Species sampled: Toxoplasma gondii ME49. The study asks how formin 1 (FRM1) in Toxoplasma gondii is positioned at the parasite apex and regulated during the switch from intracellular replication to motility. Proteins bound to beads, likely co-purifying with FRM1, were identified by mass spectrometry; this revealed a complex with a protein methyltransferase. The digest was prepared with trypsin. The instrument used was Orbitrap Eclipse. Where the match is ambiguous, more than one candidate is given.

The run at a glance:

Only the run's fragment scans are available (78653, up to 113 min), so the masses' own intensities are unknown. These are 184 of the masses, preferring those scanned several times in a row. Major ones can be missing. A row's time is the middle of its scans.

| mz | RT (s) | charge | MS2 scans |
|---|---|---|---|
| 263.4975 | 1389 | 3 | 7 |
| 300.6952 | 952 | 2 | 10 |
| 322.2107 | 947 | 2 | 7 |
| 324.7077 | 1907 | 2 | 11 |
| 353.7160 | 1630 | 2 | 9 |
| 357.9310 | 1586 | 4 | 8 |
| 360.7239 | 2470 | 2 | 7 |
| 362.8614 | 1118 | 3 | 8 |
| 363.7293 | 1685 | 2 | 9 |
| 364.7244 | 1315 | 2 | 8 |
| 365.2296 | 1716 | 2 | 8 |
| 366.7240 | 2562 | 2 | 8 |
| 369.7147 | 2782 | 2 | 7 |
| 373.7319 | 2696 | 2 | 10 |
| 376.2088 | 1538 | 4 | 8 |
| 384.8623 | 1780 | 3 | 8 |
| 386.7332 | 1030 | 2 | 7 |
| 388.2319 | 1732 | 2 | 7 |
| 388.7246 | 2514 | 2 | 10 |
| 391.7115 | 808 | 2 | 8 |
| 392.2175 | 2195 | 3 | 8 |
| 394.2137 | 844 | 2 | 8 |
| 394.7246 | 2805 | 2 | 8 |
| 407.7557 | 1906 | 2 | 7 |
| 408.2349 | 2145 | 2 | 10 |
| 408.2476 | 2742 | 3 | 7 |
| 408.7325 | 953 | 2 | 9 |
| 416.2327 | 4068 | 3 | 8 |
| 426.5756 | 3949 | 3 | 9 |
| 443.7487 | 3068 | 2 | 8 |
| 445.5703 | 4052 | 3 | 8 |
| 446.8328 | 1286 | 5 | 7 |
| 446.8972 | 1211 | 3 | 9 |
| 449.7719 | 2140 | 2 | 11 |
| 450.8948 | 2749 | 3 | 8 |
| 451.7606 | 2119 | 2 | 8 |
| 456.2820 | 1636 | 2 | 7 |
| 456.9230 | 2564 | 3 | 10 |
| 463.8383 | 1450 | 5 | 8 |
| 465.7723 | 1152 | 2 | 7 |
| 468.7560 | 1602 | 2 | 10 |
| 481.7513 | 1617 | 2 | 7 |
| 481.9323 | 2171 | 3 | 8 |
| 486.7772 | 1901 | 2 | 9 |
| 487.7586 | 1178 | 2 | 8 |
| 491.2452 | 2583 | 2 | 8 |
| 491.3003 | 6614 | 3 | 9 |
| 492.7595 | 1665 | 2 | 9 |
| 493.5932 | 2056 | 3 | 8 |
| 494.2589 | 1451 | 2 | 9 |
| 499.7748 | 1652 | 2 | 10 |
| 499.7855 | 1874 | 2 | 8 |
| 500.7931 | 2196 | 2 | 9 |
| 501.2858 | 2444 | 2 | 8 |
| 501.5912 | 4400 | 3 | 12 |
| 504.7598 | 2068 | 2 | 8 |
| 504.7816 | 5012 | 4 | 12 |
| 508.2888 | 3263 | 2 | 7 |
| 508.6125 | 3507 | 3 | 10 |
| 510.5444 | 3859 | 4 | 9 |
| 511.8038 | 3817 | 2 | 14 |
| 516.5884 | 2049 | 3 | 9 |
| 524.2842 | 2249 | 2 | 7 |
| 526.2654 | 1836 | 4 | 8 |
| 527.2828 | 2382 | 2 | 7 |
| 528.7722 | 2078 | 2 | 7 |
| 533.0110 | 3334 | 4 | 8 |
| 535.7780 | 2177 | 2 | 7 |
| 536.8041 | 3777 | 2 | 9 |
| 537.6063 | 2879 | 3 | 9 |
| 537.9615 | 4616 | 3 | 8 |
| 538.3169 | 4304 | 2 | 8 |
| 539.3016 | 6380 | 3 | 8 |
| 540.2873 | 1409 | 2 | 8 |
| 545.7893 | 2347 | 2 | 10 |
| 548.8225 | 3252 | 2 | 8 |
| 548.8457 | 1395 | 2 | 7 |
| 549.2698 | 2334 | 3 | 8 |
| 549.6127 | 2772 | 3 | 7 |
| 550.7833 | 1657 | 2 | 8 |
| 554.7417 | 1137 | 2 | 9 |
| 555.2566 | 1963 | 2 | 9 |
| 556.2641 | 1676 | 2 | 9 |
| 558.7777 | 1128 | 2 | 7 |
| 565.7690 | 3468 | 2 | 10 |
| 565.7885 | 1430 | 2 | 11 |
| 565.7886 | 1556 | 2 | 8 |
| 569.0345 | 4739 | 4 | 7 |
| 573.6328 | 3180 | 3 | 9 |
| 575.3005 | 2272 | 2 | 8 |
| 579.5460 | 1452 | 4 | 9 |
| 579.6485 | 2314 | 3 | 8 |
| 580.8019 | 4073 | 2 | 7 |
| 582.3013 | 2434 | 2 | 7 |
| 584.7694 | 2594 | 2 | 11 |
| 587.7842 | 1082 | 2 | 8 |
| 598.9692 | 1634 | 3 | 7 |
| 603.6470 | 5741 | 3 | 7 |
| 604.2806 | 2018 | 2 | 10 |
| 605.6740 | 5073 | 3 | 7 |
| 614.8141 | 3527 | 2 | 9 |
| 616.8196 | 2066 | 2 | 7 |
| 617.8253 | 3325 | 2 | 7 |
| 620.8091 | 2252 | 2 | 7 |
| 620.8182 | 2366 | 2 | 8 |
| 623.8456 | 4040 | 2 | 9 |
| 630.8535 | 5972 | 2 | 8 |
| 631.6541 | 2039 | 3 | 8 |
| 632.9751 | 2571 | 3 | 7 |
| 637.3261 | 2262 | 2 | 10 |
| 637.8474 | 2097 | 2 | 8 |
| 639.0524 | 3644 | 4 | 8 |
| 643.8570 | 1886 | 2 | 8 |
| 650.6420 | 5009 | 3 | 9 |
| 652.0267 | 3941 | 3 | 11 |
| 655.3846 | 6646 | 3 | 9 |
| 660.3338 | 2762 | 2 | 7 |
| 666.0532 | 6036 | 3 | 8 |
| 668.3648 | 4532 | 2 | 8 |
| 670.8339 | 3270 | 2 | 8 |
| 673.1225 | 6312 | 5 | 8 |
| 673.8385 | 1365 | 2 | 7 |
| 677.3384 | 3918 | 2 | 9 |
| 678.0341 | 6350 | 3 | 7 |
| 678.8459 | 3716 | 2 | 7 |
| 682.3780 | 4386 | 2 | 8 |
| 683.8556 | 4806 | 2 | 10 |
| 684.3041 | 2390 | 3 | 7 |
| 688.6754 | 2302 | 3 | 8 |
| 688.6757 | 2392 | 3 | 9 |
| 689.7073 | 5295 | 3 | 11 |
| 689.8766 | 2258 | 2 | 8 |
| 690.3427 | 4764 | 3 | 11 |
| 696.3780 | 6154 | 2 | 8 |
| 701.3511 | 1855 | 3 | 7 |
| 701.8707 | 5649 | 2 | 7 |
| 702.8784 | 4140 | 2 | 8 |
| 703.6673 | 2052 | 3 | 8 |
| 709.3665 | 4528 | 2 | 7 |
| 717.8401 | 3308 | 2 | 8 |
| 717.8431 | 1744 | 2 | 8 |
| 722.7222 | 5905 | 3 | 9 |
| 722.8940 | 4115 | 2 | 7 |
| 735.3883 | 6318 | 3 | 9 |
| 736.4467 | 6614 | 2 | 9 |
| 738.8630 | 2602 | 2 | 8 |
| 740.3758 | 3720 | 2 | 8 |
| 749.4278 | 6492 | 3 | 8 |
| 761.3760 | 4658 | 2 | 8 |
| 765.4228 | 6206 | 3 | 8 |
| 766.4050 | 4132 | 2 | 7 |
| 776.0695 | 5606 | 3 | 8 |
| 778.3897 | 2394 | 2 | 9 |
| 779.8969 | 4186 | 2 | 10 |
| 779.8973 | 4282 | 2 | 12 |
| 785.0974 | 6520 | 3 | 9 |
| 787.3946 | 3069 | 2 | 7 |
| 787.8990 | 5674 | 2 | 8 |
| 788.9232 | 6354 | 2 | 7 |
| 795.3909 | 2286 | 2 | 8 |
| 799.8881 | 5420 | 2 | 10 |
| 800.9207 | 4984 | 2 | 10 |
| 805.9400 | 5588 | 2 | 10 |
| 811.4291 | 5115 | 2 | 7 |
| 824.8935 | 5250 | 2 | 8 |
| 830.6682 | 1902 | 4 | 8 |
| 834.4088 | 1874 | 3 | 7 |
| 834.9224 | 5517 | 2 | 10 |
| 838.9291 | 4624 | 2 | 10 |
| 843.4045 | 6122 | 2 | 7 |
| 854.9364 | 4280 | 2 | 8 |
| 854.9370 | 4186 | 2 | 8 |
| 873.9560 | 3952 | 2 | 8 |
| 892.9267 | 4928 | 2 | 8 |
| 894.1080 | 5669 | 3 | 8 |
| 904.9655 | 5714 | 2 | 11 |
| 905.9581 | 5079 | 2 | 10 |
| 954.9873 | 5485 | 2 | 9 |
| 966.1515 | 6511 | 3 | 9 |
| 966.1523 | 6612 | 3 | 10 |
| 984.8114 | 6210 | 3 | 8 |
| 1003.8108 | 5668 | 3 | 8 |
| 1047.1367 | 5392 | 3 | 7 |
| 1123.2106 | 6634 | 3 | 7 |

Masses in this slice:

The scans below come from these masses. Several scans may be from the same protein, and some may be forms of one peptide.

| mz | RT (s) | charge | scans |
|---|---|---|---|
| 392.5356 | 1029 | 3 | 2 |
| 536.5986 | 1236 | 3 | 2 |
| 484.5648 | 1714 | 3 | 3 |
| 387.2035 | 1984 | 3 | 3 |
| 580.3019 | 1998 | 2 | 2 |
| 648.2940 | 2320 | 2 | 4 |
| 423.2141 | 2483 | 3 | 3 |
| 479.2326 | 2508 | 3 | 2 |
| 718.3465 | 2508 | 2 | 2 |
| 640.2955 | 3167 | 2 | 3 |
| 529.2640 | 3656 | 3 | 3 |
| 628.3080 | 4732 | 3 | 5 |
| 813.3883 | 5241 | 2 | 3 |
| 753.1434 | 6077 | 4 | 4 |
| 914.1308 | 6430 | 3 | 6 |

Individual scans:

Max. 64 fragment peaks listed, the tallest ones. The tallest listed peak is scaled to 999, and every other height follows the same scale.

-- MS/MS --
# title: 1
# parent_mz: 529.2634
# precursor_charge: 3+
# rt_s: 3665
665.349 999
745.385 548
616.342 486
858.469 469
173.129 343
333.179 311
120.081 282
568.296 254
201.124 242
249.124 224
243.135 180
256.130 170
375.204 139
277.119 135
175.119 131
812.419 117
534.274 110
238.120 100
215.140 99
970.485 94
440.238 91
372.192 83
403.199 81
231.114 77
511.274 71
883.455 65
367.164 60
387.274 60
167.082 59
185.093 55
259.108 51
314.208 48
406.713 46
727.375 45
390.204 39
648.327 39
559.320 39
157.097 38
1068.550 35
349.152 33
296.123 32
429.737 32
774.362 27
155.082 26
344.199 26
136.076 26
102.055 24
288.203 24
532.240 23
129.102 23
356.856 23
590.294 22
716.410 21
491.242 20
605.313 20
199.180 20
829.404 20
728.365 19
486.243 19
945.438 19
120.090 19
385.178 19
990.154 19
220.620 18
What each peak is: [(102.055, "a1"), (120.081, "Imm-F"), (155.082, "internal PG"), (157.097, "internal PS-CO"), (167.082, "internal PS-H2O"), (175.119, "y1"), (185.093, "internal PS"), (215.140, "internal LE-CO"), (220.620, "y4 2+"), (238.120, "internal PSA-H2O"), (243.135, "internal LE"), (249.124, "a2"), (256.130, "internal PSA"), (259.108, "b2-H2O"), (277.119, "b2"), (333.179, "y7 2+"), (372.192, "b3-H2O"), (390.204, "b3"), (403.199, "internal PSAF"), (406.713, "y8 2+"), (440.238, "y4"), (511.274, "y5"), (534.274, "y11 2+"), (568.296, "y6"), (648.327, "y7-NH3"), (665.349, "y7"), (774.362, "b7"), (812.419, "y8"), (883.455, "y9"), (970.485, "y10")]
Rank 1: EFLEPSAFPGAGAHR [almost certain]
From: Microtubule-binding protein (TGME49_249990, A0A125YQ73)
Further peaks fit a co-eluting peptide: SLLEGGDVLR (2+, m/z 529.80): b2 201.124, y2 288.203, b3 314.208, y3 387.274, y5 559.320, y6 616.342, y7 745.385, y8 858.469

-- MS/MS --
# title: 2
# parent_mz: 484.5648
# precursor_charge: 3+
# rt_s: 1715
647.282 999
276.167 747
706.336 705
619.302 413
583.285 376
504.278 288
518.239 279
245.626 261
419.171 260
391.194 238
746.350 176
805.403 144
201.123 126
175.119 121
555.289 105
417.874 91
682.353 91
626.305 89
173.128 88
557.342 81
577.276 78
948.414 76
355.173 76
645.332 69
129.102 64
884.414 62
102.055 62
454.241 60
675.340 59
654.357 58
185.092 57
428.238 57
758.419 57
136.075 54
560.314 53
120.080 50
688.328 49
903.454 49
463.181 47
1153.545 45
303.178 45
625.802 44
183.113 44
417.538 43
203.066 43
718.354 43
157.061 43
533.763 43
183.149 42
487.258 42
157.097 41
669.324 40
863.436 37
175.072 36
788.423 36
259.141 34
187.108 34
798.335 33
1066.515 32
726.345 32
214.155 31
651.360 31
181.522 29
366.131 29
What each peak is: [(102.055, "Imm-E"), (175.072, "internal SD-CO"), (175.119, "y1"), (187.108, "internal VS"), (203.066, "internal SD"), (259.141, "y2-NH3"), (276.167, "y2"), (355.173, "b3-CH4SO"), (391.194, "y3"), (419.171, "b3"), (454.241, "b4-CH4SO"), (504.278, "y4"), (518.239, "b4"), (583.285, "b5-CH4SO"), (619.302, "y5"), (647.282, "b5"), (682.353, "b6-CH4SO"), (688.328, "y6-H2O"), (706.336, "y6"), (718.354, "a6"), (726.345, "parent 2+"), (746.350, "b6"), (805.403, "y7"), (884.414, "b8-CH4SO"), (948.414, "b8")]
Rank 1: RM[+15.9949]DVEVSDIDTR [almost certain]
From: Microtubule-binding protein (TGME49_249990, A0A125YQ73)
Further peaks fit a co-eluting peptide: LSPSYDIDKEQR (3+, m/z 484.24): b2 201.123, y2 303.178, y4 560.314, y5 675.340, y6 788.423, y7 903.454, y8 1066.515, y9 1153.545

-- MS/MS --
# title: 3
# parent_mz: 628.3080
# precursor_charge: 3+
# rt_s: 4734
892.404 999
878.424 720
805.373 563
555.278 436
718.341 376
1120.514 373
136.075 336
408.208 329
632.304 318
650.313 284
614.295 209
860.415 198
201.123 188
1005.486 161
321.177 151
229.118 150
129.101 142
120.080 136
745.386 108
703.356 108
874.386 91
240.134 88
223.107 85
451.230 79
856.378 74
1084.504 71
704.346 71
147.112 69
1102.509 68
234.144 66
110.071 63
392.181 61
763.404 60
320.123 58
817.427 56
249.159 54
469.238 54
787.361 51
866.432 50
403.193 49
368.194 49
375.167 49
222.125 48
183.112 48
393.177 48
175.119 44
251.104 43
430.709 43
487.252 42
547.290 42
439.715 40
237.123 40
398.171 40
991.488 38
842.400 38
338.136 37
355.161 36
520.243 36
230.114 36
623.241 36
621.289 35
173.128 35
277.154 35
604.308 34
What each peak is: [(120.080, "Imm-F"), (129.101, "y1-H2O"), (136.075, "Imm-Y"), (147.112, "y1"), (173.128, "internal LS-CO"), (183.112, "internal LS-H2O"), (201.123, "internal LS"), (223.107, "internal SY-CO"), (229.118, "internal ID"), (230.114, "internal GAT"), (234.144, "y2"), (240.134, "b2-H2O"), (249.159, "internal YI-CO"), (251.104, "internal SY"), (277.154, "internal YI"), (320.123, "internal SSY-H2O"), (321.177, "y3"), (338.136, "internal SSY"), (368.194, "b4-H2O"), (392.181, "internal YID"), (393.177, "internal GATY"), (398.171, "internal SYF"), (403.193, "y7 2+"), (408.208, "y4"), (430.709, "b8-H2O 2+"), (439.715, "b8 2+"), (469.238, "b5-H2O"), (487.252, "b5"), (555.278, "y5"), (632.304, "b6-H2O"), (650.313, "b6"), (718.341, "y6"), (745.386, "b7-H2O"), (763.404, "b7"), (787.361, "y7-H2O"), (805.373, "y7"), (860.415, "b8-H2O"), (874.386, "y8-H2O"), (878.424, "b8"), (892.404, "y8"), (1005.486, "y9"), (1102.509, "y10-H2O"), (1120.514, "y10")]
Rank 1: EKGATYIDLSSYFSSSK [almost certain]
From: Microtubule-binding protein (TGME49_249990, A0A125YQ73)

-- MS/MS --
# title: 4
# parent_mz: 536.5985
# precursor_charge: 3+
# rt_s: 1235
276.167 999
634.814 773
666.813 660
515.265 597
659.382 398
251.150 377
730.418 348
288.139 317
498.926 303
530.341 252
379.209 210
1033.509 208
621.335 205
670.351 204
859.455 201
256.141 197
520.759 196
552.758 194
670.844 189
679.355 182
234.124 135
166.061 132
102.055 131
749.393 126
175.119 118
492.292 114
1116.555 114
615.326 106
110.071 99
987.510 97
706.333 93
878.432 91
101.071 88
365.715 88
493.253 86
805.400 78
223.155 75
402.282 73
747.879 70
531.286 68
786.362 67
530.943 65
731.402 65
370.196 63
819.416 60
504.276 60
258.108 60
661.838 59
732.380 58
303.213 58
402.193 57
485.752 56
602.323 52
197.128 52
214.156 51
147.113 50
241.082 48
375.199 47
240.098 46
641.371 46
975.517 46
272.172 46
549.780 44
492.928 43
Against scan 2, the neutral mass is about 156.10 Da heavier. Recurring here: scan 2's y1, y2, y4, y6 and y7.
What each peak is: [(102.055, "Imm-E"), (175.119, "y1"), (276.167, "y2"), (288.139, "b4 2+"), (402.193, "b6 2+"), (504.276, "y4"), (515.265, "parent-CH4SO 3+"), (552.758, "b9 2+"), (666.813, "b11 2+"), (706.333, "y6"), (786.362, "b6-NH3"), (805.400, "y7"), (1033.509, "y9")]
Rank 1: RRM[+15.9949]DVEVSDIDTR [almost certain]
From: Microtubule-binding protein (TGME49_249990, A0A125YQ73)
Further peaks fit a co-eluting peptide: LHQLEQEAEQVRK (3+, m/z 536.62): y1 147.113, b2 251.150, y2 303.213, b3 379.209, y3 402.282, b4 492.292, y4 530.341, b5 621.335, y5 659.382, y6 730.418, b6 749.393, y7 859.455, b7 878.432, y9 1116.555

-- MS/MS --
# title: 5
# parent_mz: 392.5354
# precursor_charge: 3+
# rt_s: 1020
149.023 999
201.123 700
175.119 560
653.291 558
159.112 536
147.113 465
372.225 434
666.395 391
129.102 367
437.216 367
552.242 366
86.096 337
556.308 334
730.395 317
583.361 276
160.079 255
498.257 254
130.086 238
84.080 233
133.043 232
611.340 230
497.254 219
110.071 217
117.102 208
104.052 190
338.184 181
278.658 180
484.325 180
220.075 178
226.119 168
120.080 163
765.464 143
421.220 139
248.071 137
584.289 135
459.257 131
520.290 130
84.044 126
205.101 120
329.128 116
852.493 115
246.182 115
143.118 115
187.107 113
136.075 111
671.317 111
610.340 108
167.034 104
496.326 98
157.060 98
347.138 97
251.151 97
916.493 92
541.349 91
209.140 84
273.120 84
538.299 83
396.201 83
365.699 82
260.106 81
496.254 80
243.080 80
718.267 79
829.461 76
What each peak is: [(84.080, "Imm-K-NH3"), (86.096, "Imm-L/I"), (104.052, "Imm-M"), (110.071, "Imm-H"), (129.102, "y1-H2O"), (130.086, "y1-NH3"), (133.043, "Imm-C(cam)"), (147.113, "y1"), (246.182, "y2"), (260.106, "b2"), (329.128, "b3-H2O"), (338.184, "internal SHL"), (347.138, "b3"), (365.699, "y6 2+"), (496.326, "y4"), (583.361, "y5"), (666.395, "y6-CH4SO"), (730.395, "y6"), (765.464, "y7-CH4SO"), (829.461, "y7"), (852.493, "y8-CH4SO"), (916.493, "y8")]
Rank 1: VC[+57.0215]SVM[+15.9949]SHLVK [almost certain]
From: Microtubule-binding protein (TGME49_249990, A0A125YQ73)

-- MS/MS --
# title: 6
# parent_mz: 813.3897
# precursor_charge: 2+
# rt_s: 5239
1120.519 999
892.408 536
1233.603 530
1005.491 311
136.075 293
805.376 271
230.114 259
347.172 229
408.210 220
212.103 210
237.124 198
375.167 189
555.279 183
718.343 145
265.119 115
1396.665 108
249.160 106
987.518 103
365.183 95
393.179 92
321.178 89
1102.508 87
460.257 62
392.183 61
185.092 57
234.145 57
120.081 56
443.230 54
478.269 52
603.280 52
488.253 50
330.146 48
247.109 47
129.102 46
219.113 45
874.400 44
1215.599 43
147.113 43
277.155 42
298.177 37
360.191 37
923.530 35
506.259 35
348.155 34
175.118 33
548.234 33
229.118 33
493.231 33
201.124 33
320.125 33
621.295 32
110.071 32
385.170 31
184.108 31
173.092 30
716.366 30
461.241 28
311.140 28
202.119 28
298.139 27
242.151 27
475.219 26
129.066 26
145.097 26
Against scan 3, this peptide measures about 257.14 Da lighter. The peaks in common include scan 3's y3, y4, y5, y6, y7, y8, y9 and y10. Moved by the same mass: that scan's b5 to 230.114 (b3 here), b6 to 393.179 (b4 here), b7 to 506.259 (b5 here), b8 to 621.295 (b6 here).
What each peak is: [(120.081, "Imm-F"), (129.066, "b2"), (129.102, "y1-H2O"), (136.075, "Imm-Y"), (145.097, "internal AT-CO"), (147.113, "y1"), (173.092, "internal AT"), (201.124, "internal LS"), (202.119, "a3"), (212.103, "b3-H2O"), (229.118, "internal ID"), (230.114, "b3"), (234.145, "y2"), (237.124, "internal TY-CO"), (247.109, "internal TY-H2O"), (249.160, "internal YI-CO"), (265.119, "internal TY"), (277.155, "internal YI"), (311.140, "internal YF"), (321.178, "y3"), (365.183, "a4"), (375.167, "b4-H2O"), (392.183, "internal YID"), (393.179, "b4"), (408.210, "y4"), (478.269, "a5"), (488.253, "b5-H2O"), (493.231, "internal TYID"), (506.259, "b5"), (555.279, "y5"), (603.280, "b6-H2O"), (621.295, "b6"), (716.366, "b7-H2O"), (718.343, "y6"), (805.376, "y7"), (874.400, "y8-H2O"), (892.408, "y8"), (1005.491, "y9"), (1102.508, "y10-H2O"), (1120.519, "y10"), (1215.599, "y11-H2O"), (1233.603, "y11"), (1396.665, "y12")]
Rank 1: GATYIDLSSYFSSSK [almost certain]
From: Microtubule-binding protein (TGME49_249990, A0A125YQ73)

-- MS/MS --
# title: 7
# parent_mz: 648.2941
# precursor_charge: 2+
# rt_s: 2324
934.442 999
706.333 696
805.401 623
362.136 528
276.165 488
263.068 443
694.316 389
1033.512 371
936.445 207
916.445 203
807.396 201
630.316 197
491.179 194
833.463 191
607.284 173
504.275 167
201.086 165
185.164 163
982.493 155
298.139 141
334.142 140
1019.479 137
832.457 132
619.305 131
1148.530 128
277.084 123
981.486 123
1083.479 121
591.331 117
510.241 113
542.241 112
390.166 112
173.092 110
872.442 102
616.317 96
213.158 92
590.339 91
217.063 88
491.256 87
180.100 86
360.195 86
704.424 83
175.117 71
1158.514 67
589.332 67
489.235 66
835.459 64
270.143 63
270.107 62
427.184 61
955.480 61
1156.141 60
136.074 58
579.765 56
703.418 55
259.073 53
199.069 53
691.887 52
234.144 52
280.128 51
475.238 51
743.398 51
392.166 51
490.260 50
Relative to scan 2, the neutral mass is about 156.10 Da lighter. Shared peaks include that scan's y1, y2, y4, y5, y6 and y7. Moved by the same mass: scan 2's b3 to 263.068 (b2 here), b4 to 362.136 (b3 here), b5 to 491.179 (b4 here).
What each peak is: [(175.117, "y1"), (199.069, "b2-CH4SO"), (263.068, "b2"), (276.165, "y2"), (298.139, "b3-CH4SO"), (334.142, "a3"), (362.136, "b3"), (427.184, "b4-CH4SO"), (491.179, "b4"), (504.275, "y4"), (619.305, "y5"), (706.333, "y6"), (805.401, "y7"), (934.442, "y8"), (1033.512, "y9"), (1148.530, "y10")]
Rank 1: M[+15.9949]DVEVSDIDTR [almost certain]
From: Microtubule-binding protein (TGME49_249990, A0A125YQ73)

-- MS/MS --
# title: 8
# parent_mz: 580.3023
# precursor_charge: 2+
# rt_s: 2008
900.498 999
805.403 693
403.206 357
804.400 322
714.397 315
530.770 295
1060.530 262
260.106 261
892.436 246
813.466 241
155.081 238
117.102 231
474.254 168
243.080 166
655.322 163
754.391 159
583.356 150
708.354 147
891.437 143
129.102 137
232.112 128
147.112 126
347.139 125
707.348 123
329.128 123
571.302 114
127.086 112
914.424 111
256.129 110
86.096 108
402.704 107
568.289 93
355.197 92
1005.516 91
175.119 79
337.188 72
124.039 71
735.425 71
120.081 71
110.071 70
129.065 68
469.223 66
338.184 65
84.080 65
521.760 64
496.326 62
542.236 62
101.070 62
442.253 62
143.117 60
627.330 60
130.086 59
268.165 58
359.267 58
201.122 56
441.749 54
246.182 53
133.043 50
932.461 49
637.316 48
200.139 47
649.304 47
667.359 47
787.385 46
Against scan 5, this peptide measures about 15.99 Da lighter. Recurring here: that scan's b2, b3, y1, y2, y4 and y5. Shifted by that mass: scan 5's y6 to 714.397, y7 to 813.466, y8 to 900.498.
What each peak is: [(84.080, "Imm-K-NH3"), (86.096, "Imm-L/I"), (110.071, "Imm-H"), (129.102, "y1-H2O"), (130.086, "y1-NH3"), (133.043, "Imm-C(cam)"), (147.112, "y1"), (232.112, "a2"), (246.182, "y2"), (260.106, "b2"), (329.128, "b3-H2O"), (338.184, "internal SHL"), (347.139, "b3"), (359.267, "y3"), (441.749, "y8-H2O 2+"), (469.223, "internal MSHL"), (496.326, "y4"), (521.760, "y9-H2O 2+"), (530.770, "y9 2+"), (571.302, "parent-H2O 2+"), (583.356, "y5"), (714.397, "y6"), (813.466, "y7"), (900.498, "y8"), (914.424, "b8"), (1060.530, "y9")]
Rank 1: VC[+57.0215]SVMSHLVK [almost certain]
From: Microtubule-binding protein (TGME49_249990, A0A125YQ73)
Further peaks fit a co-eluting peptide: GPLSPPYGSQR (2+, m/z 579.80): b2 155.081, y1 175.119, b3 268.165, b4 355.197, y6 707.348, y7 804.400, y8 891.437

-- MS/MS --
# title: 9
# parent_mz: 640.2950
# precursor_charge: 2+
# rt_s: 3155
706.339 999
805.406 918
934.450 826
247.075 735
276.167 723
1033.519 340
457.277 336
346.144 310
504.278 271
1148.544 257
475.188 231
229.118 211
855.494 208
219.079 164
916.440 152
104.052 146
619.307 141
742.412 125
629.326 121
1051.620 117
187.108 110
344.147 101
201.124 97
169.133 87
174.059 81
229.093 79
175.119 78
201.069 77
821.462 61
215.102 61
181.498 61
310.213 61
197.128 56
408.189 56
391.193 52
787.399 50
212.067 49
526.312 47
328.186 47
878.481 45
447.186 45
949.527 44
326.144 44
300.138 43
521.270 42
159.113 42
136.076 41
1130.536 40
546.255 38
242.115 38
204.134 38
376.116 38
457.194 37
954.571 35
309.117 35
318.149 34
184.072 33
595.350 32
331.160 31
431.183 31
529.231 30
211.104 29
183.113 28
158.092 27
Relative to scan 7, this peptide measures about 16.00 Da lighter. Recurring here: scan 7's y2, y4, y5, y6, y7, y8, y9 and y10. Moved by the same mass: scan 7's b2 to 247.075, b3 to 346.144, b4 to 475.188.
What each peak is: [(104.052, "Imm-M"), (158.092, "y1-NH3"), (159.113, "internal VS-CO"), (175.119, "y1"), (187.108, "internal VS"), (201.124, "internal VE-CO"), (215.102, "internal DV"), (219.079, "a2"), (229.118, "internal VE"), (247.075, "b2"), (276.167, "y2"), (318.149, "a3"), (328.186, "internal VEV"), (344.147, "internal DVE"), (346.144, "b3"), (391.193, "y3"), (475.188, "b4"), (504.278, "y4"), (619.307, "y5"), (706.339, "y6"), (787.399, "y7-H2O"), (805.406, "y7"), (916.440, "y8-H2O"), (934.450, "y8"), (1033.519, "y9"), (1130.536, "y10-H2O"), (1148.544, "y10")]
Rank 1: MDVEVSDIDTR [almost certain]
From: Microtubule-binding protein (TGME49_249990, A0A125YQ73)
Further peaks fit a co-eluting peptide: NNPVLLGDPGVGK (2+, m/z 640.35): y2 204.134, b2 229.093, b3 326.144, y5 457.277, y7 629.326, y8 742.412, y9 855.494, y11 1051.620

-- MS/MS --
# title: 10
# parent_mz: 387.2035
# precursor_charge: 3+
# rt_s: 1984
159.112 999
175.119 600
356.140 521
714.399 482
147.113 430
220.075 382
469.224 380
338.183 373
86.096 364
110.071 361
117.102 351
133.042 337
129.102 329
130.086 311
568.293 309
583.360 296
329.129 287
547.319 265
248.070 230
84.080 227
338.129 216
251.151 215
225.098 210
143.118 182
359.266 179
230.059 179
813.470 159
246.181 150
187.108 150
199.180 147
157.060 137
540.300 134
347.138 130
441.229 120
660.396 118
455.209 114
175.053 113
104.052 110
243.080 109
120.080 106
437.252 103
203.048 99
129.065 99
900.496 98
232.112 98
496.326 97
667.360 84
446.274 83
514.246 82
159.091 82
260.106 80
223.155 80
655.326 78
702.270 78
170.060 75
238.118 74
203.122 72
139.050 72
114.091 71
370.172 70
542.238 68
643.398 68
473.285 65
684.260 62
The same neutral mass as scan 8, at another charge and at about the same time. Recurring here: scan 8's y1, y2, y3, y4, y5, y6, y7 and y8.
What each peak is: [(84.080, "Imm-K-NH3"), (86.096, "Imm-L/I"), (104.052, "Imm-M"), (110.071, "Imm-H"), (129.102, "y1-H2O"), (130.086, "y1-NH3"), (133.042, "Imm-C(cam)"), (147.113, "y1"), (232.112, "a2"), (246.181, "y2"), (260.106, "b2"), (329.129, "b3-H2O"), (338.129, "internal MSH-H2O"), (338.183, "internal SHL"), (347.138, "b3"), (356.140, "internal MSH"), (359.266, "y3"), (437.252, "internal SHLV"), (455.209, "internal VMSH"), (469.224, "internal MSHL"), (496.326, "y4"), (583.360, "y5"), (714.399, "y6"), (813.470, "y7"), (900.496, "y8")]
Rank 1: VC[+57.0215]SVMSHLVK [almost certain]
From: Microtubule-binding protein (TGME49_249990, A0A125YQ73)

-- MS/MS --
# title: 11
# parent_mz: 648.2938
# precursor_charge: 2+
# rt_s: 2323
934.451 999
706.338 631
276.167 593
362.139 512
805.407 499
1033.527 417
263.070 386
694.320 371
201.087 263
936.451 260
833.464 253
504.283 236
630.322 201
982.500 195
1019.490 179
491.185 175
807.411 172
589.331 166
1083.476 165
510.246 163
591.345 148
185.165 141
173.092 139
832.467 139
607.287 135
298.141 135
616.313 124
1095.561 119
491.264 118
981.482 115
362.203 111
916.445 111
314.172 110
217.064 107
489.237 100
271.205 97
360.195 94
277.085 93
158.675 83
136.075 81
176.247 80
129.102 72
Same precursor as scan 7 and at about the same time. Recurring here: that scan's b3, b4, y2, y4, y6, y7, y8 and y9.
What each peak is: [(263.070, "b2"), (276.167, "y2"), (298.141, "b3-CH4SO"), (362.139, "b3"), (491.185, "b4"), (504.283, "y4"), (706.338, "y6"), (805.407, "y7"), (916.445, "y8-H2O"), (934.451, "y8"), (1033.527, "y9")]
Rank 1: M[+15.9949]DVEVSDIDTR [almost certain]
From: Microtubule-binding protein (TGME49_249990, A0A125YQ73)

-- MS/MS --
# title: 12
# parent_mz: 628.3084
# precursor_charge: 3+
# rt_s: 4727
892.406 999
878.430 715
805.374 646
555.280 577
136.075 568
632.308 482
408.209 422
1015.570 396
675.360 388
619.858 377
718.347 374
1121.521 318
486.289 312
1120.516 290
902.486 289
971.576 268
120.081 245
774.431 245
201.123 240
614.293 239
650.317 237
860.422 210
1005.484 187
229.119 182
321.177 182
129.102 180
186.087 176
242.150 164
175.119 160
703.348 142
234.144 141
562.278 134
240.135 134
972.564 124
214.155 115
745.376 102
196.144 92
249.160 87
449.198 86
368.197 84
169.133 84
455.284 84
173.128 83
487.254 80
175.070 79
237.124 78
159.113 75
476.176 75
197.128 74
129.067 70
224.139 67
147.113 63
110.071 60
Same precursor as scan 3 and at about the same time. The peaks in common include that scan's y3, y4, y5, y6, y7, y8, y9 and y10.
What each peak is: [(120.081, "Imm-F"), (129.067, "internal GA"), (129.102, "y1-H2O"), (136.075, "Imm-Y"), (147.113, "y1"), (173.128, "internal LS-CO"), (175.070, "internal SS"), (201.123, "internal LS"), (229.119, "internal ID"), (234.144, "y2"), (240.135, "b2-H2O"), (321.177, "y3"), (368.197, "b4-H2O"), (408.209, "y4"), (487.254, "b5"), (555.280, "y5"), (632.308, "b6-H2O"), (650.317, "b6"), (718.347, "y6"), (805.374, "y7"), (860.422, "b8-H2O"), (878.430, "b8"), (892.406, "y8"), (1005.484, "y9"), (1120.516, "y10"), (1121.521, "y10 13C")]
Rank 1: EKGATYIDLSSYFSSSK [almost certain]
From: Microtubule-binding protein (TGME49_249990, A0A125YQ73)

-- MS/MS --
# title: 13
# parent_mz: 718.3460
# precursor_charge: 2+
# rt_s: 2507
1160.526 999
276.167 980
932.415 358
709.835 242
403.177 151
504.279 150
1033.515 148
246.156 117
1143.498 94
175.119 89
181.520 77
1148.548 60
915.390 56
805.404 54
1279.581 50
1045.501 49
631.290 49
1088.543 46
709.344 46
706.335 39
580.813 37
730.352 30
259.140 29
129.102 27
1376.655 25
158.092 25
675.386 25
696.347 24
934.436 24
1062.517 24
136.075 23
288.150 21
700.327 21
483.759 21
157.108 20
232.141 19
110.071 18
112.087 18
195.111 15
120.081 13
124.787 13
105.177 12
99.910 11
Compared with scan 2, the neutral mass is about 16.00 Da lighter. Recurring here: scan 2's y1, y2, y4, y6 and y7. Shifted by that mass: that scan's b3 to 403.177, b5 to 631.290, b6 to 730.352, b8 to 932.415.
What each peak is: [(112.087, "Imm-R-NH3"), (157.108, "y1-H2O"), (158.092, "y1-NH3"), (175.119, "y1"), (259.140, "y2-NH3"), (276.167, "y2"), (288.150, "b2"), (403.177, "b3"), (504.279, "y4"), (631.290, "b5"), (706.335, "y6"), (709.344, "parent-H2O 2+"), (709.835, "parent-NH3 2+"), (730.352, "b6"), (805.404, "y7"), (915.390, "b8-NH3"), (932.415, "b8"), (934.436, "y8"), (1033.515, "y9"), (1045.501, "b9"), (1143.498, "b10-NH3"), (1148.548, "y10"), (1160.526, "b10"), (1279.581, "y11")]
Rank 1: RMDVEVSDIDTR [almost certain]
From: Microtubule-binding protein (TGME49_249990, A0A125YQ73)

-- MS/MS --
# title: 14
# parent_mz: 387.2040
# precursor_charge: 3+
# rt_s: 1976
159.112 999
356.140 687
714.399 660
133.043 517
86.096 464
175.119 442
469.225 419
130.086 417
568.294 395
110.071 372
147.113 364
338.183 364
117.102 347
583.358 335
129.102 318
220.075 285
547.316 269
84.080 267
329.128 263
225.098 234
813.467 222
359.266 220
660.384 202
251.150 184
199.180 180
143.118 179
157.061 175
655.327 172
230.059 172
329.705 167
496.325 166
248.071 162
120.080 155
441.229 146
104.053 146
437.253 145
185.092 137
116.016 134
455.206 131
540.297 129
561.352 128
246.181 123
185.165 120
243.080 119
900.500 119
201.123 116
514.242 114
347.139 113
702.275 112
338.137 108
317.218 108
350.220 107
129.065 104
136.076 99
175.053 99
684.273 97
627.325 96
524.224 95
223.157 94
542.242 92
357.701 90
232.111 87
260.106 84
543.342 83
Same neutral mass as scan 8, in a different charge state. Shared peaks include scan 8's y1, y2, y3, y4, y5, y6, y7 and y8.
What each peak is: [(84.080, "Imm-K-NH3"), (86.096, "Imm-L/I"), (104.053, "Imm-M"), (110.071, "Imm-H"), (129.102, "y1-H2O"), (130.086, "y1-NH3"), (133.043, "Imm-C(cam)"), (147.113, "y1"), (232.111, "a2"), (246.181, "y2"), (260.106, "b2"), (329.128, "b3-H2O"), (338.183, "internal SHL"), (347.139, "b3"), (350.220, "internal HLV"), (356.140, "internal MSH"), (357.701, "y6 2+"), (359.266, "y3"), (437.253, "internal SHLV"), (455.206, "internal VMSH"), (469.225, "internal MSHL"), (496.325, "y4"), (583.358, "y5"), (714.399, "y6"), (813.467, "y7"), (900.500, "y8")]
Rank 1: VC[+57.0215]SVMSHLVK [almost certain]
From: Microtubule-binding protein (TGME49_249990, A0A125YQ73)

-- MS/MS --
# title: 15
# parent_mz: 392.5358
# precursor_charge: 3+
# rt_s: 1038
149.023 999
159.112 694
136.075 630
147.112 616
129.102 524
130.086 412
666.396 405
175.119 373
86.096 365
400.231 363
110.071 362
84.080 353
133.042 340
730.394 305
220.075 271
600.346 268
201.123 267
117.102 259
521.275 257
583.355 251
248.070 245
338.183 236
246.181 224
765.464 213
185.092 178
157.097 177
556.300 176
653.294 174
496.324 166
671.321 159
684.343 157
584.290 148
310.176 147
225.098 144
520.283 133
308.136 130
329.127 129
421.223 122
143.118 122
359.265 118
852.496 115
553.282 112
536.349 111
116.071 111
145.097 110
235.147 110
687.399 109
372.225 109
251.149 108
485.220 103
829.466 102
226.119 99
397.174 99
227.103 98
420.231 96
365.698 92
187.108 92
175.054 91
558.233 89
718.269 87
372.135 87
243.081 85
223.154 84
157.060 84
Same precursor as scan 5 and at about the same time. Shared peaks include scan 5's y1, y2, y4, y5, y6, y6 2+ and y7.
What each peak is: [(84.080, "Imm-K-NH3"), (86.096, "Imm-L/I"), (110.071, "Imm-H"), (129.102, "y1-H2O"), (130.086, "y1-NH3"), (133.042, "Imm-C(cam)"), (147.112, "y1"), (246.181, "y2"), (329.127, "b3-H2O"), (338.183, "internal SHL"), (359.265, "y3"), (365.698, "y6 2+"), (372.135, "internal M[+15.9949]SH"), (485.220, "internal M[+15.9949]SHL"), (496.324, "y4"), (583.355, "y5"), (666.396, "y6-CH4SO"), (730.394, "y6"), (765.464, "y7-CH4SO"), (829.466, "y7"), (852.496, "y8-CH4SO")]
Rank 1: VC[+57.0215]SVM[+15.9949]SHLVK [almost certain]
From: Microtubule-binding protein (TGME49_249990, A0A125YQ73)

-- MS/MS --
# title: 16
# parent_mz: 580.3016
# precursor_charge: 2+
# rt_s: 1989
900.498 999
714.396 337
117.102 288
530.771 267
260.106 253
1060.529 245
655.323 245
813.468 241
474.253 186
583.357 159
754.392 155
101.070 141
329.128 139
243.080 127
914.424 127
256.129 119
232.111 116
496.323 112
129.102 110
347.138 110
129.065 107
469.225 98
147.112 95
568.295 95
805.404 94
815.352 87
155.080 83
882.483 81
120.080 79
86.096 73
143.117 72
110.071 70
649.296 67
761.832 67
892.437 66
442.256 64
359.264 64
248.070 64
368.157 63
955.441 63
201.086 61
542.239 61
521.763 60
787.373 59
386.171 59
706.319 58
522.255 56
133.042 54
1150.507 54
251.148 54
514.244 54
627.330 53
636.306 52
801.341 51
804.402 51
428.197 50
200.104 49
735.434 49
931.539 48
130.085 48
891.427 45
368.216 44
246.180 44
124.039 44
Same neutral mass as scan 10, at another charge and at about the same time. Recurring here: scan 10's y1, y2, y3, y4, y5, y6, y7 and y8.
What each peak is: [(86.096, "Imm-L/I"), (110.071, "Imm-H"), (129.102, "y1-H2O"), (130.085, "y1-NH3"), (133.042, "Imm-C(cam)"), (147.112, "y1"), (232.111, "a2"), (246.180, "y2"), (248.070, "internal C[+57.0215]S"), (251.148, "internal HL"), (260.106, "b2"), (329.128, "b3-H2O"), (347.138, "b3"), (359.264, "y3"), (428.197, "b4-H2O"), (469.225, "internal MSHL"), (496.323, "y4"), (521.763, "y9-H2O 2+"), (522.255, "y9-NH3 2+"), (530.771, "y9 2+"), (583.357, "y5"), (714.396, "y6"), (801.341, "b7"), (813.468, "y7"), (882.483, "y8-H2O"), (900.498, "y8"), (914.424, "b8"), (1060.529, "y9")]
Rank 1: VC[+57.0215]SVMSHLVK [almost certain]
From: Microtubule-binding protein (TGME49_249990, A0A125YQ73)

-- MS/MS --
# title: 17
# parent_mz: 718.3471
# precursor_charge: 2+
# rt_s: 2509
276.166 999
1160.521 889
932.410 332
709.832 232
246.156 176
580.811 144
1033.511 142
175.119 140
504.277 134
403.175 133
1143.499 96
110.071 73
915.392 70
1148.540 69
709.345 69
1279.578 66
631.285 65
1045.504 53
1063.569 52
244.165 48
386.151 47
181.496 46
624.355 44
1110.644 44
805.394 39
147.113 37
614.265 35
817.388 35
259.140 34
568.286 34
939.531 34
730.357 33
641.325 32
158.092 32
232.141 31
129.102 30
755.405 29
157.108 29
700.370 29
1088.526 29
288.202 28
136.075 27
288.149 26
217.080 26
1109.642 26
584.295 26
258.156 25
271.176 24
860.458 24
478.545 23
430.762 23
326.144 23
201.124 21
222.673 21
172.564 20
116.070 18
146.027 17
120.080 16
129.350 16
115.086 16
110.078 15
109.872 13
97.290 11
Same precursor as scan 13 and at about the same time. Shared peaks include scan 13's b10, y1, y2, y4, y7, y9, y10 and y11.
What each peak is: [(157.108, "y1-H2O"), (158.092, "y1-NH3"), (175.119, "y1"), (217.080, "internal DT"), (258.156, "y2-H2O"), (259.140, "y2-NH3"), (276.166, "y2"), (288.149, "b2"), (386.151, "b3-NH3"), (403.175, "b3"), (504.277, "y4"), (614.265, "b5-NH3"), (631.285, "b5"), (709.345, "parent-H2O 2+"), (709.832, "parent-NH3 2+"), (730.357, "b6"), (805.394, "y7"), (817.388, "b7"), (915.392, "b8-NH3"), (932.410, "b8"), (1033.511, "y9"), (1045.504, "b9"), (1143.499, "b10-NH3"), (1148.540, "y10"), (1160.521, "b10"), (1279.578, "y11")]
Rank 1: RMDVEVSDIDTR [almost certain]
From: Microtubule-binding protein (TGME49_249990, A0A125YQ73)

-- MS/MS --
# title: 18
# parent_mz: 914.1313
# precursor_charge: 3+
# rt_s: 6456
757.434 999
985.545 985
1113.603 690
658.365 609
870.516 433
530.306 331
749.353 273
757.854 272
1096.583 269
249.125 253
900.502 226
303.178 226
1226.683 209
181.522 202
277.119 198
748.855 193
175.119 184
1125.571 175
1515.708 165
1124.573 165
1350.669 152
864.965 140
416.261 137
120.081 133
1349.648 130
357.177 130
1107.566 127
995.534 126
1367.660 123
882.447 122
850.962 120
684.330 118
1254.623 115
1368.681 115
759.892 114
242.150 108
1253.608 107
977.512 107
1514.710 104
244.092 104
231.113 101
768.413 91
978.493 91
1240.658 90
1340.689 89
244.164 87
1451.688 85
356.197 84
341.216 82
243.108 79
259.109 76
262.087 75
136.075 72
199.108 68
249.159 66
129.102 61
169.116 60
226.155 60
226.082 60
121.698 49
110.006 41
What each peak is: [(120.081, "Imm-F"), (175.119, "y1"), (226.082, "internal EN-H2O"), (242.150, "internal LQ"), (243.108, "internal QN"), (244.092, "internal EN"), (249.125, "a2"), (259.109, "b2-H2O"), (262.087, "internal NM[+15.9949]"), (277.119, "b2"), (303.178, "y2"), (341.216, "internal IVQ"), (357.177, "internal LQD"), (416.261, "y3"), (530.306, "y4"), (658.365, "y5"), (684.330, "b11 2+"), (748.855, "b12-H2O 2+"), (749.353, "b12-H2O 2+ 13C"), (757.434, "y6"), (757.854, "b12 2+"), (870.516, "y7"), (882.447, "b7"), (977.512, "b8-H2O"), (985.545, "y8"), (995.534, "b8"), (1096.583, "y9-NH3"), (1113.603, "y9"), (1124.573, "b9"), (1125.571, "b9 13C"), (1226.683, "y10"), (1253.608, "b10"), (1349.648, "b11-H2O"), (1367.660, "b11"), (1514.710, "b12"), (1515.708, "b12 13C")]
Rank 1: EFLQNLHLEENM[+15.9949]LQDIVQNIQR [almost certain]
From: Microtubule-binding protein (TGME49_249990, A0A125YQ73)

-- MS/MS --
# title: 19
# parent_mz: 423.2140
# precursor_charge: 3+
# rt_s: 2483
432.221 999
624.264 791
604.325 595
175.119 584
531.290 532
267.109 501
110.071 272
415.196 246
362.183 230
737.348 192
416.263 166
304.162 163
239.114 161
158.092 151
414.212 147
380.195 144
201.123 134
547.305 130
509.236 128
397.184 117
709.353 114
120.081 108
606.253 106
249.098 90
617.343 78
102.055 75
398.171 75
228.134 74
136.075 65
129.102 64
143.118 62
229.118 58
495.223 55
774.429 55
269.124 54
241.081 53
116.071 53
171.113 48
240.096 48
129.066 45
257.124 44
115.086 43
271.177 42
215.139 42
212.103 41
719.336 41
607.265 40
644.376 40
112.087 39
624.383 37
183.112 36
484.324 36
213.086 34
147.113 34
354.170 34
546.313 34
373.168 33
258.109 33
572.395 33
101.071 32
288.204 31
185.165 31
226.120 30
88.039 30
What each peak is: [(88.039, "Imm-D"), (101.071, "Imm-Q"), (102.055, "Imm-E"), (110.071, "Imm-H"), (112.087, "Imm-R-NH3"), (158.092, "y1-NH3"), (175.119, "y1"), (201.123, "internal DL-CO"), (228.134, "internal VQ"), (229.118, "internal DL"), (239.114, "a2"), (240.096, "internal QE-H2O"), (249.098, "b2-H2O"), (258.109, "internal QE"), (267.109, "b2"), (304.162, "y2"), (362.183, "b3-H2O"), (380.195, "b3"), (414.212, "y3-H2O"), (415.196, "y3-NH3"), (432.221, "y3"), (509.236, "b4"), (531.290, "y4"), (606.253, "b5-H2O"), (624.264, "b5"), (644.376, "y5"), (709.353, "a6"), (719.336, "b6-H2O"), (737.348, "b6")]
Rank 1: HELEDLVQER [almost certain]
From: Microtubule-binding protein (TGME49_249990, A0A125YQ73)

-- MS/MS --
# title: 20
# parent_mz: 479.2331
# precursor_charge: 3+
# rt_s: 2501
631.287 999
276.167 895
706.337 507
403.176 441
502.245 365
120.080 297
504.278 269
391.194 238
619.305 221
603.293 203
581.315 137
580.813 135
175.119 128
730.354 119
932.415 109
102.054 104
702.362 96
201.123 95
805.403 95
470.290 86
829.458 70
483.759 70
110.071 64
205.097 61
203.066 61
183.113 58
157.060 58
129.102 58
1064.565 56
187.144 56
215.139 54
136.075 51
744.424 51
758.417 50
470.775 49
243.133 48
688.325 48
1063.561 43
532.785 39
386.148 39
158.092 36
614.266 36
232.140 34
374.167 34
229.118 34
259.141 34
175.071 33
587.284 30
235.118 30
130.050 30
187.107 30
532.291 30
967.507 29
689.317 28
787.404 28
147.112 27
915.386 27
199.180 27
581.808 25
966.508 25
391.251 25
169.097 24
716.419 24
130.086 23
The same neutral mass as scan 13, in a different charge state and at about the same time. Recurring here: that scan's b5, b6, b8, y1, y2, y4, y6 and y7.
What each peak is: [(102.054, "Imm-E"), (158.092, "y1-NH3"), (169.097, "internal VS-H2O"), (175.071, "internal SD-CO"), (175.119, "y1"), (187.107, "internal VS"), (201.123, "internal VE-CO"), (203.066, "internal SD"), (229.118, "internal VE"), (259.141, "y2-NH3"), (276.167, "y2"), (374.167, "y3-NH3"), (386.148, "b3-NH3"), (391.194, "y3"), (403.176, "b3"), (502.245, "b4"), (504.278, "y4"), (603.293, "a5"), (614.266, "b5-NH3"), (619.305, "y5"), (631.287, "b5"), (688.325, "y6-H2O"), (702.362, "a6"), (706.337, "y6"), (730.354, "b6"), (805.403, "y7"), (915.386, "b8-NH3"), (932.415, "b8")]
Rank 1: RMDVEVSDIDTR [almost certain]
From: Microtubule-binding protein (TGME49_249990, A0A125YQ73)

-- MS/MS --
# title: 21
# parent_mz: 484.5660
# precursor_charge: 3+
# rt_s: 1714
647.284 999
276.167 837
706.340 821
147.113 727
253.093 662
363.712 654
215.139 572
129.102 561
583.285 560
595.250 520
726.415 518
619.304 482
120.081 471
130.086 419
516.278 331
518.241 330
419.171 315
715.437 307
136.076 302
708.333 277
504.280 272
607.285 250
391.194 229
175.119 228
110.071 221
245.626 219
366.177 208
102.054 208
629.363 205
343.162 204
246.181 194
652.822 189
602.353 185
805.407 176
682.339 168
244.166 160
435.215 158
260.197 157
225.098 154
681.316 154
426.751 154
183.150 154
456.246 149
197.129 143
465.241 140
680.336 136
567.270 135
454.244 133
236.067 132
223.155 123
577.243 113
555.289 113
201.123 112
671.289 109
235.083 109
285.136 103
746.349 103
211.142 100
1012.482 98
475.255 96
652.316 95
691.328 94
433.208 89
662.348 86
Same precursor as scan 2 and at about the same time. Shared peaks include that scan's b6, y1, y2, y3, y4, y5, y6 and y7.
What each peak is: [(102.054, "Imm-E"), (175.119, "y1"), (276.167, "y2"), (391.194, "y3"), (419.171, "b3"), (454.244, "b4-CH4SO"), (504.280, "y4"), (518.241, "b4"), (583.285, "b5-CH4SO"), (619.304, "y5"), (647.284, "b5"), (706.340, "y6"), (746.349, "b6"), (805.407, "y7")]
Rank 1: RM[+15.9949]DVEVSDIDTR [almost certain]
From: Microtubule-binding protein (TGME49_249990, A0A125YQ73)

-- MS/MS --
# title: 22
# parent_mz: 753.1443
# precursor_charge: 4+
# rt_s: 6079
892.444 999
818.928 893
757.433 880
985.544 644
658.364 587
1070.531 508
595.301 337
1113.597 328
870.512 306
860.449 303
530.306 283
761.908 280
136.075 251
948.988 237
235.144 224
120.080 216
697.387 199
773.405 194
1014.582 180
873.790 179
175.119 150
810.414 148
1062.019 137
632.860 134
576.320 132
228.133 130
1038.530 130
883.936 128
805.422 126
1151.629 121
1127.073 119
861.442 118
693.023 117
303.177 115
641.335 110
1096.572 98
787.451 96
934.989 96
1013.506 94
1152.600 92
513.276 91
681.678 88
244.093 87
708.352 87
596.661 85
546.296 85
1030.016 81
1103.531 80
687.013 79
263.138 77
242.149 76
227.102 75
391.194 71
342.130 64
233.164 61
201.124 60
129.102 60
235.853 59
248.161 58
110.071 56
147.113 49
Compared with scan 18, this peptide measures about 269.18 Da heavier. Recurring here: scan 18's y1, y2, y4, y5, y6, y7, y8 and y9. Shifted by that mass, divided by the ion's charge: that scan's b2 to 546.296 (b4 here), b7 to 1151.629 (b9 here), b11 2+ to 818.928 (b13 2+ here), b12 2+ to 892.444 (b14 2+ here).
What each peak is: [(110.071, "Imm-H"), (120.080, "Imm-F"), (175.119, "y1"), (228.133, "internal NL"), (242.149, "internal LQ"), (244.093, "internal EN"), (303.177, "y2"), (513.276, "y4-NH3"), (530.306, "y4"), (546.296, "b4"), (576.320, "b9 2+"), (595.301, "b14 3+"), (632.860, "b10 2+"), (641.335, "y5-NH3"), (658.364, "y5"), (697.387, "b11 2+"), (757.433, "y6"), (761.908, "b12 2+"), (787.451, "b6"), (810.414, "b13-NH3 2+"), (818.928, "b13 2+"), (870.512, "y7"), (883.936, "b14-NH3 2+"), (892.444, "b14 2+"), (948.988, "b15 2+"), (985.544, "y8"), (1014.582, "b8"), (1062.019, "b17-NH3 2+"), (1070.531, "b17 2+"), (1096.572, "y9-NH3"), (1103.531, "y18-NH3 2+"), (1113.597, "y9"), (1127.073, "b18 2+"), (1151.629, "b9")]
Rank 1: LREFLQNLHLEENM[+15.9949]LQDIVQNIQR [almost certain]
From: Microtubule-binding protein (TGME49_249990, A0A125YQ73)

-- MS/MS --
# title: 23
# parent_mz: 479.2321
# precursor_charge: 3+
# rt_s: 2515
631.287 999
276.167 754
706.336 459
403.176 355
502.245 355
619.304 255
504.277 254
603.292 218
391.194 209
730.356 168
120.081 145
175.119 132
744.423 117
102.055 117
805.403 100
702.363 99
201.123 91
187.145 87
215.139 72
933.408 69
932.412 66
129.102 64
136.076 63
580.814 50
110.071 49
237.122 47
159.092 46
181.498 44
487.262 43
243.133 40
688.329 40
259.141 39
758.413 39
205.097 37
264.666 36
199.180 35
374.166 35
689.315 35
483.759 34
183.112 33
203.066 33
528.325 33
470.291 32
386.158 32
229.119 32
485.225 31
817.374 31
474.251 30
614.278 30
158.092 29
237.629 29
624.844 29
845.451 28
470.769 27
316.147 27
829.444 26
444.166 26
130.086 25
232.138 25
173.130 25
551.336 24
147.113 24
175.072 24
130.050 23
Same neutral mass as scan 13, in a different charge state and at about the same time. Recurring here: scan 13's b5, b6, b8, y1, y2, y4, y6 and y7.
What each peak is: [(102.055, "Imm-E"), (158.092, "y1-NH3"), (175.072, "internal SD-CO"), (175.119, "y1"), (201.123, "internal VE-CO"), (203.066, "internal SD"), (229.119, "internal VE"), (259.141, "y2-NH3"), (276.167, "y2"), (316.147, "b5 2+"), (374.166, "y3-NH3"), (391.194, "y3"), (403.176, "b3"), (474.251, "a4"), (502.245, "b4"), (504.277, "y4"), (603.292, "a5"), (619.304, "y5"), (631.287, "b5"), (688.329, "y6-H2O"), (689.315, "y6-NH3"), (702.363, "a6"), (706.336, "y6"), (730.356, "b6"), (805.403, "y7"), (932.412, "b8"), (933.408, "b8 13C")]
Rank 1: RMDVEVSDIDTR [almost certain]
From: Microtubule-binding protein (TGME49_249990, A0A125YQ73)

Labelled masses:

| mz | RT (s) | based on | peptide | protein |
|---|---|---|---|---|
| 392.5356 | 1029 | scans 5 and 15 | VC[+57.0215]SVM[+15.9949]SHLVK | Microtubule-binding protein (A0A125YQ73) |
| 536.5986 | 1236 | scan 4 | RRM[+15.9949]DVEVSDIDTR | Microtubule-binding protein (A0A125YQ73) |
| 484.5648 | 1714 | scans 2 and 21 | RM[+15.9949]DVEVSDIDTR | Microtubule-binding protein (A0A125YQ73) |
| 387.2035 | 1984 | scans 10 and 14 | VC[+57.0215]SVMSHLVK | Microtubule-binding protein (A0A125YQ73) |
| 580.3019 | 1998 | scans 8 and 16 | VC[+57.0215]SVMSHLVK | Microtubule-binding protein (A0A125YQ73) |
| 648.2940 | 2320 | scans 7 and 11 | M[+15.9949]DVEVSDIDTR | Microtubule-binding protein (A0A125YQ73) |
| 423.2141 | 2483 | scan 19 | HELEDLVQER | Microtubule-binding protein (A0A125YQ73) |
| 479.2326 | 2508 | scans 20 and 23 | RMDVEVSDIDTR | Microtubule-binding protein (A0A125YQ73) |
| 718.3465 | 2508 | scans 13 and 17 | RMDVEVSDIDTR | Microtubule-binding protein (A0A125YQ73) |
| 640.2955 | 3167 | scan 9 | MDVEVSDIDTR | Microtubule-binding protein (A0A125YQ73) |
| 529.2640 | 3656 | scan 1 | EFLEPSAFPGAGAHR | Microtubule-binding protein (A0A125YQ73) |
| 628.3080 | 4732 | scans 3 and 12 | EKGATYIDLSSYFSSSK | Microtubule-binding protein (A0A125YQ73) |
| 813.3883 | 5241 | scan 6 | GATYIDLSSYFSSSK | Microtubule-binding protein (A0A125YQ73) |
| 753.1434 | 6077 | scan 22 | LREFLQNLHLEENM[+15.9949]LQDIVQNIQR | Microtubule-binding protein (A0A125YQ73) |
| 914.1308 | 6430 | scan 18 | EFLQNLHLEENM[+15.9949]LQDIVQNIQR | Microtubule-binding protein (A0A125YQ73) |

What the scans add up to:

- Scans 1, 2, 3, 4, 5, 6, 7, 8, 9, 10, 11, 12, 13, 14, 15, 16, 17, 18, 19, 20, 21, 22 and 23: 10 peptides of Microtubule-binding protein (TGME49_249990, A0A125YQ73). These scans cover residues 283-295, 301-310, 329-384 and 388-397 of its 838 residues.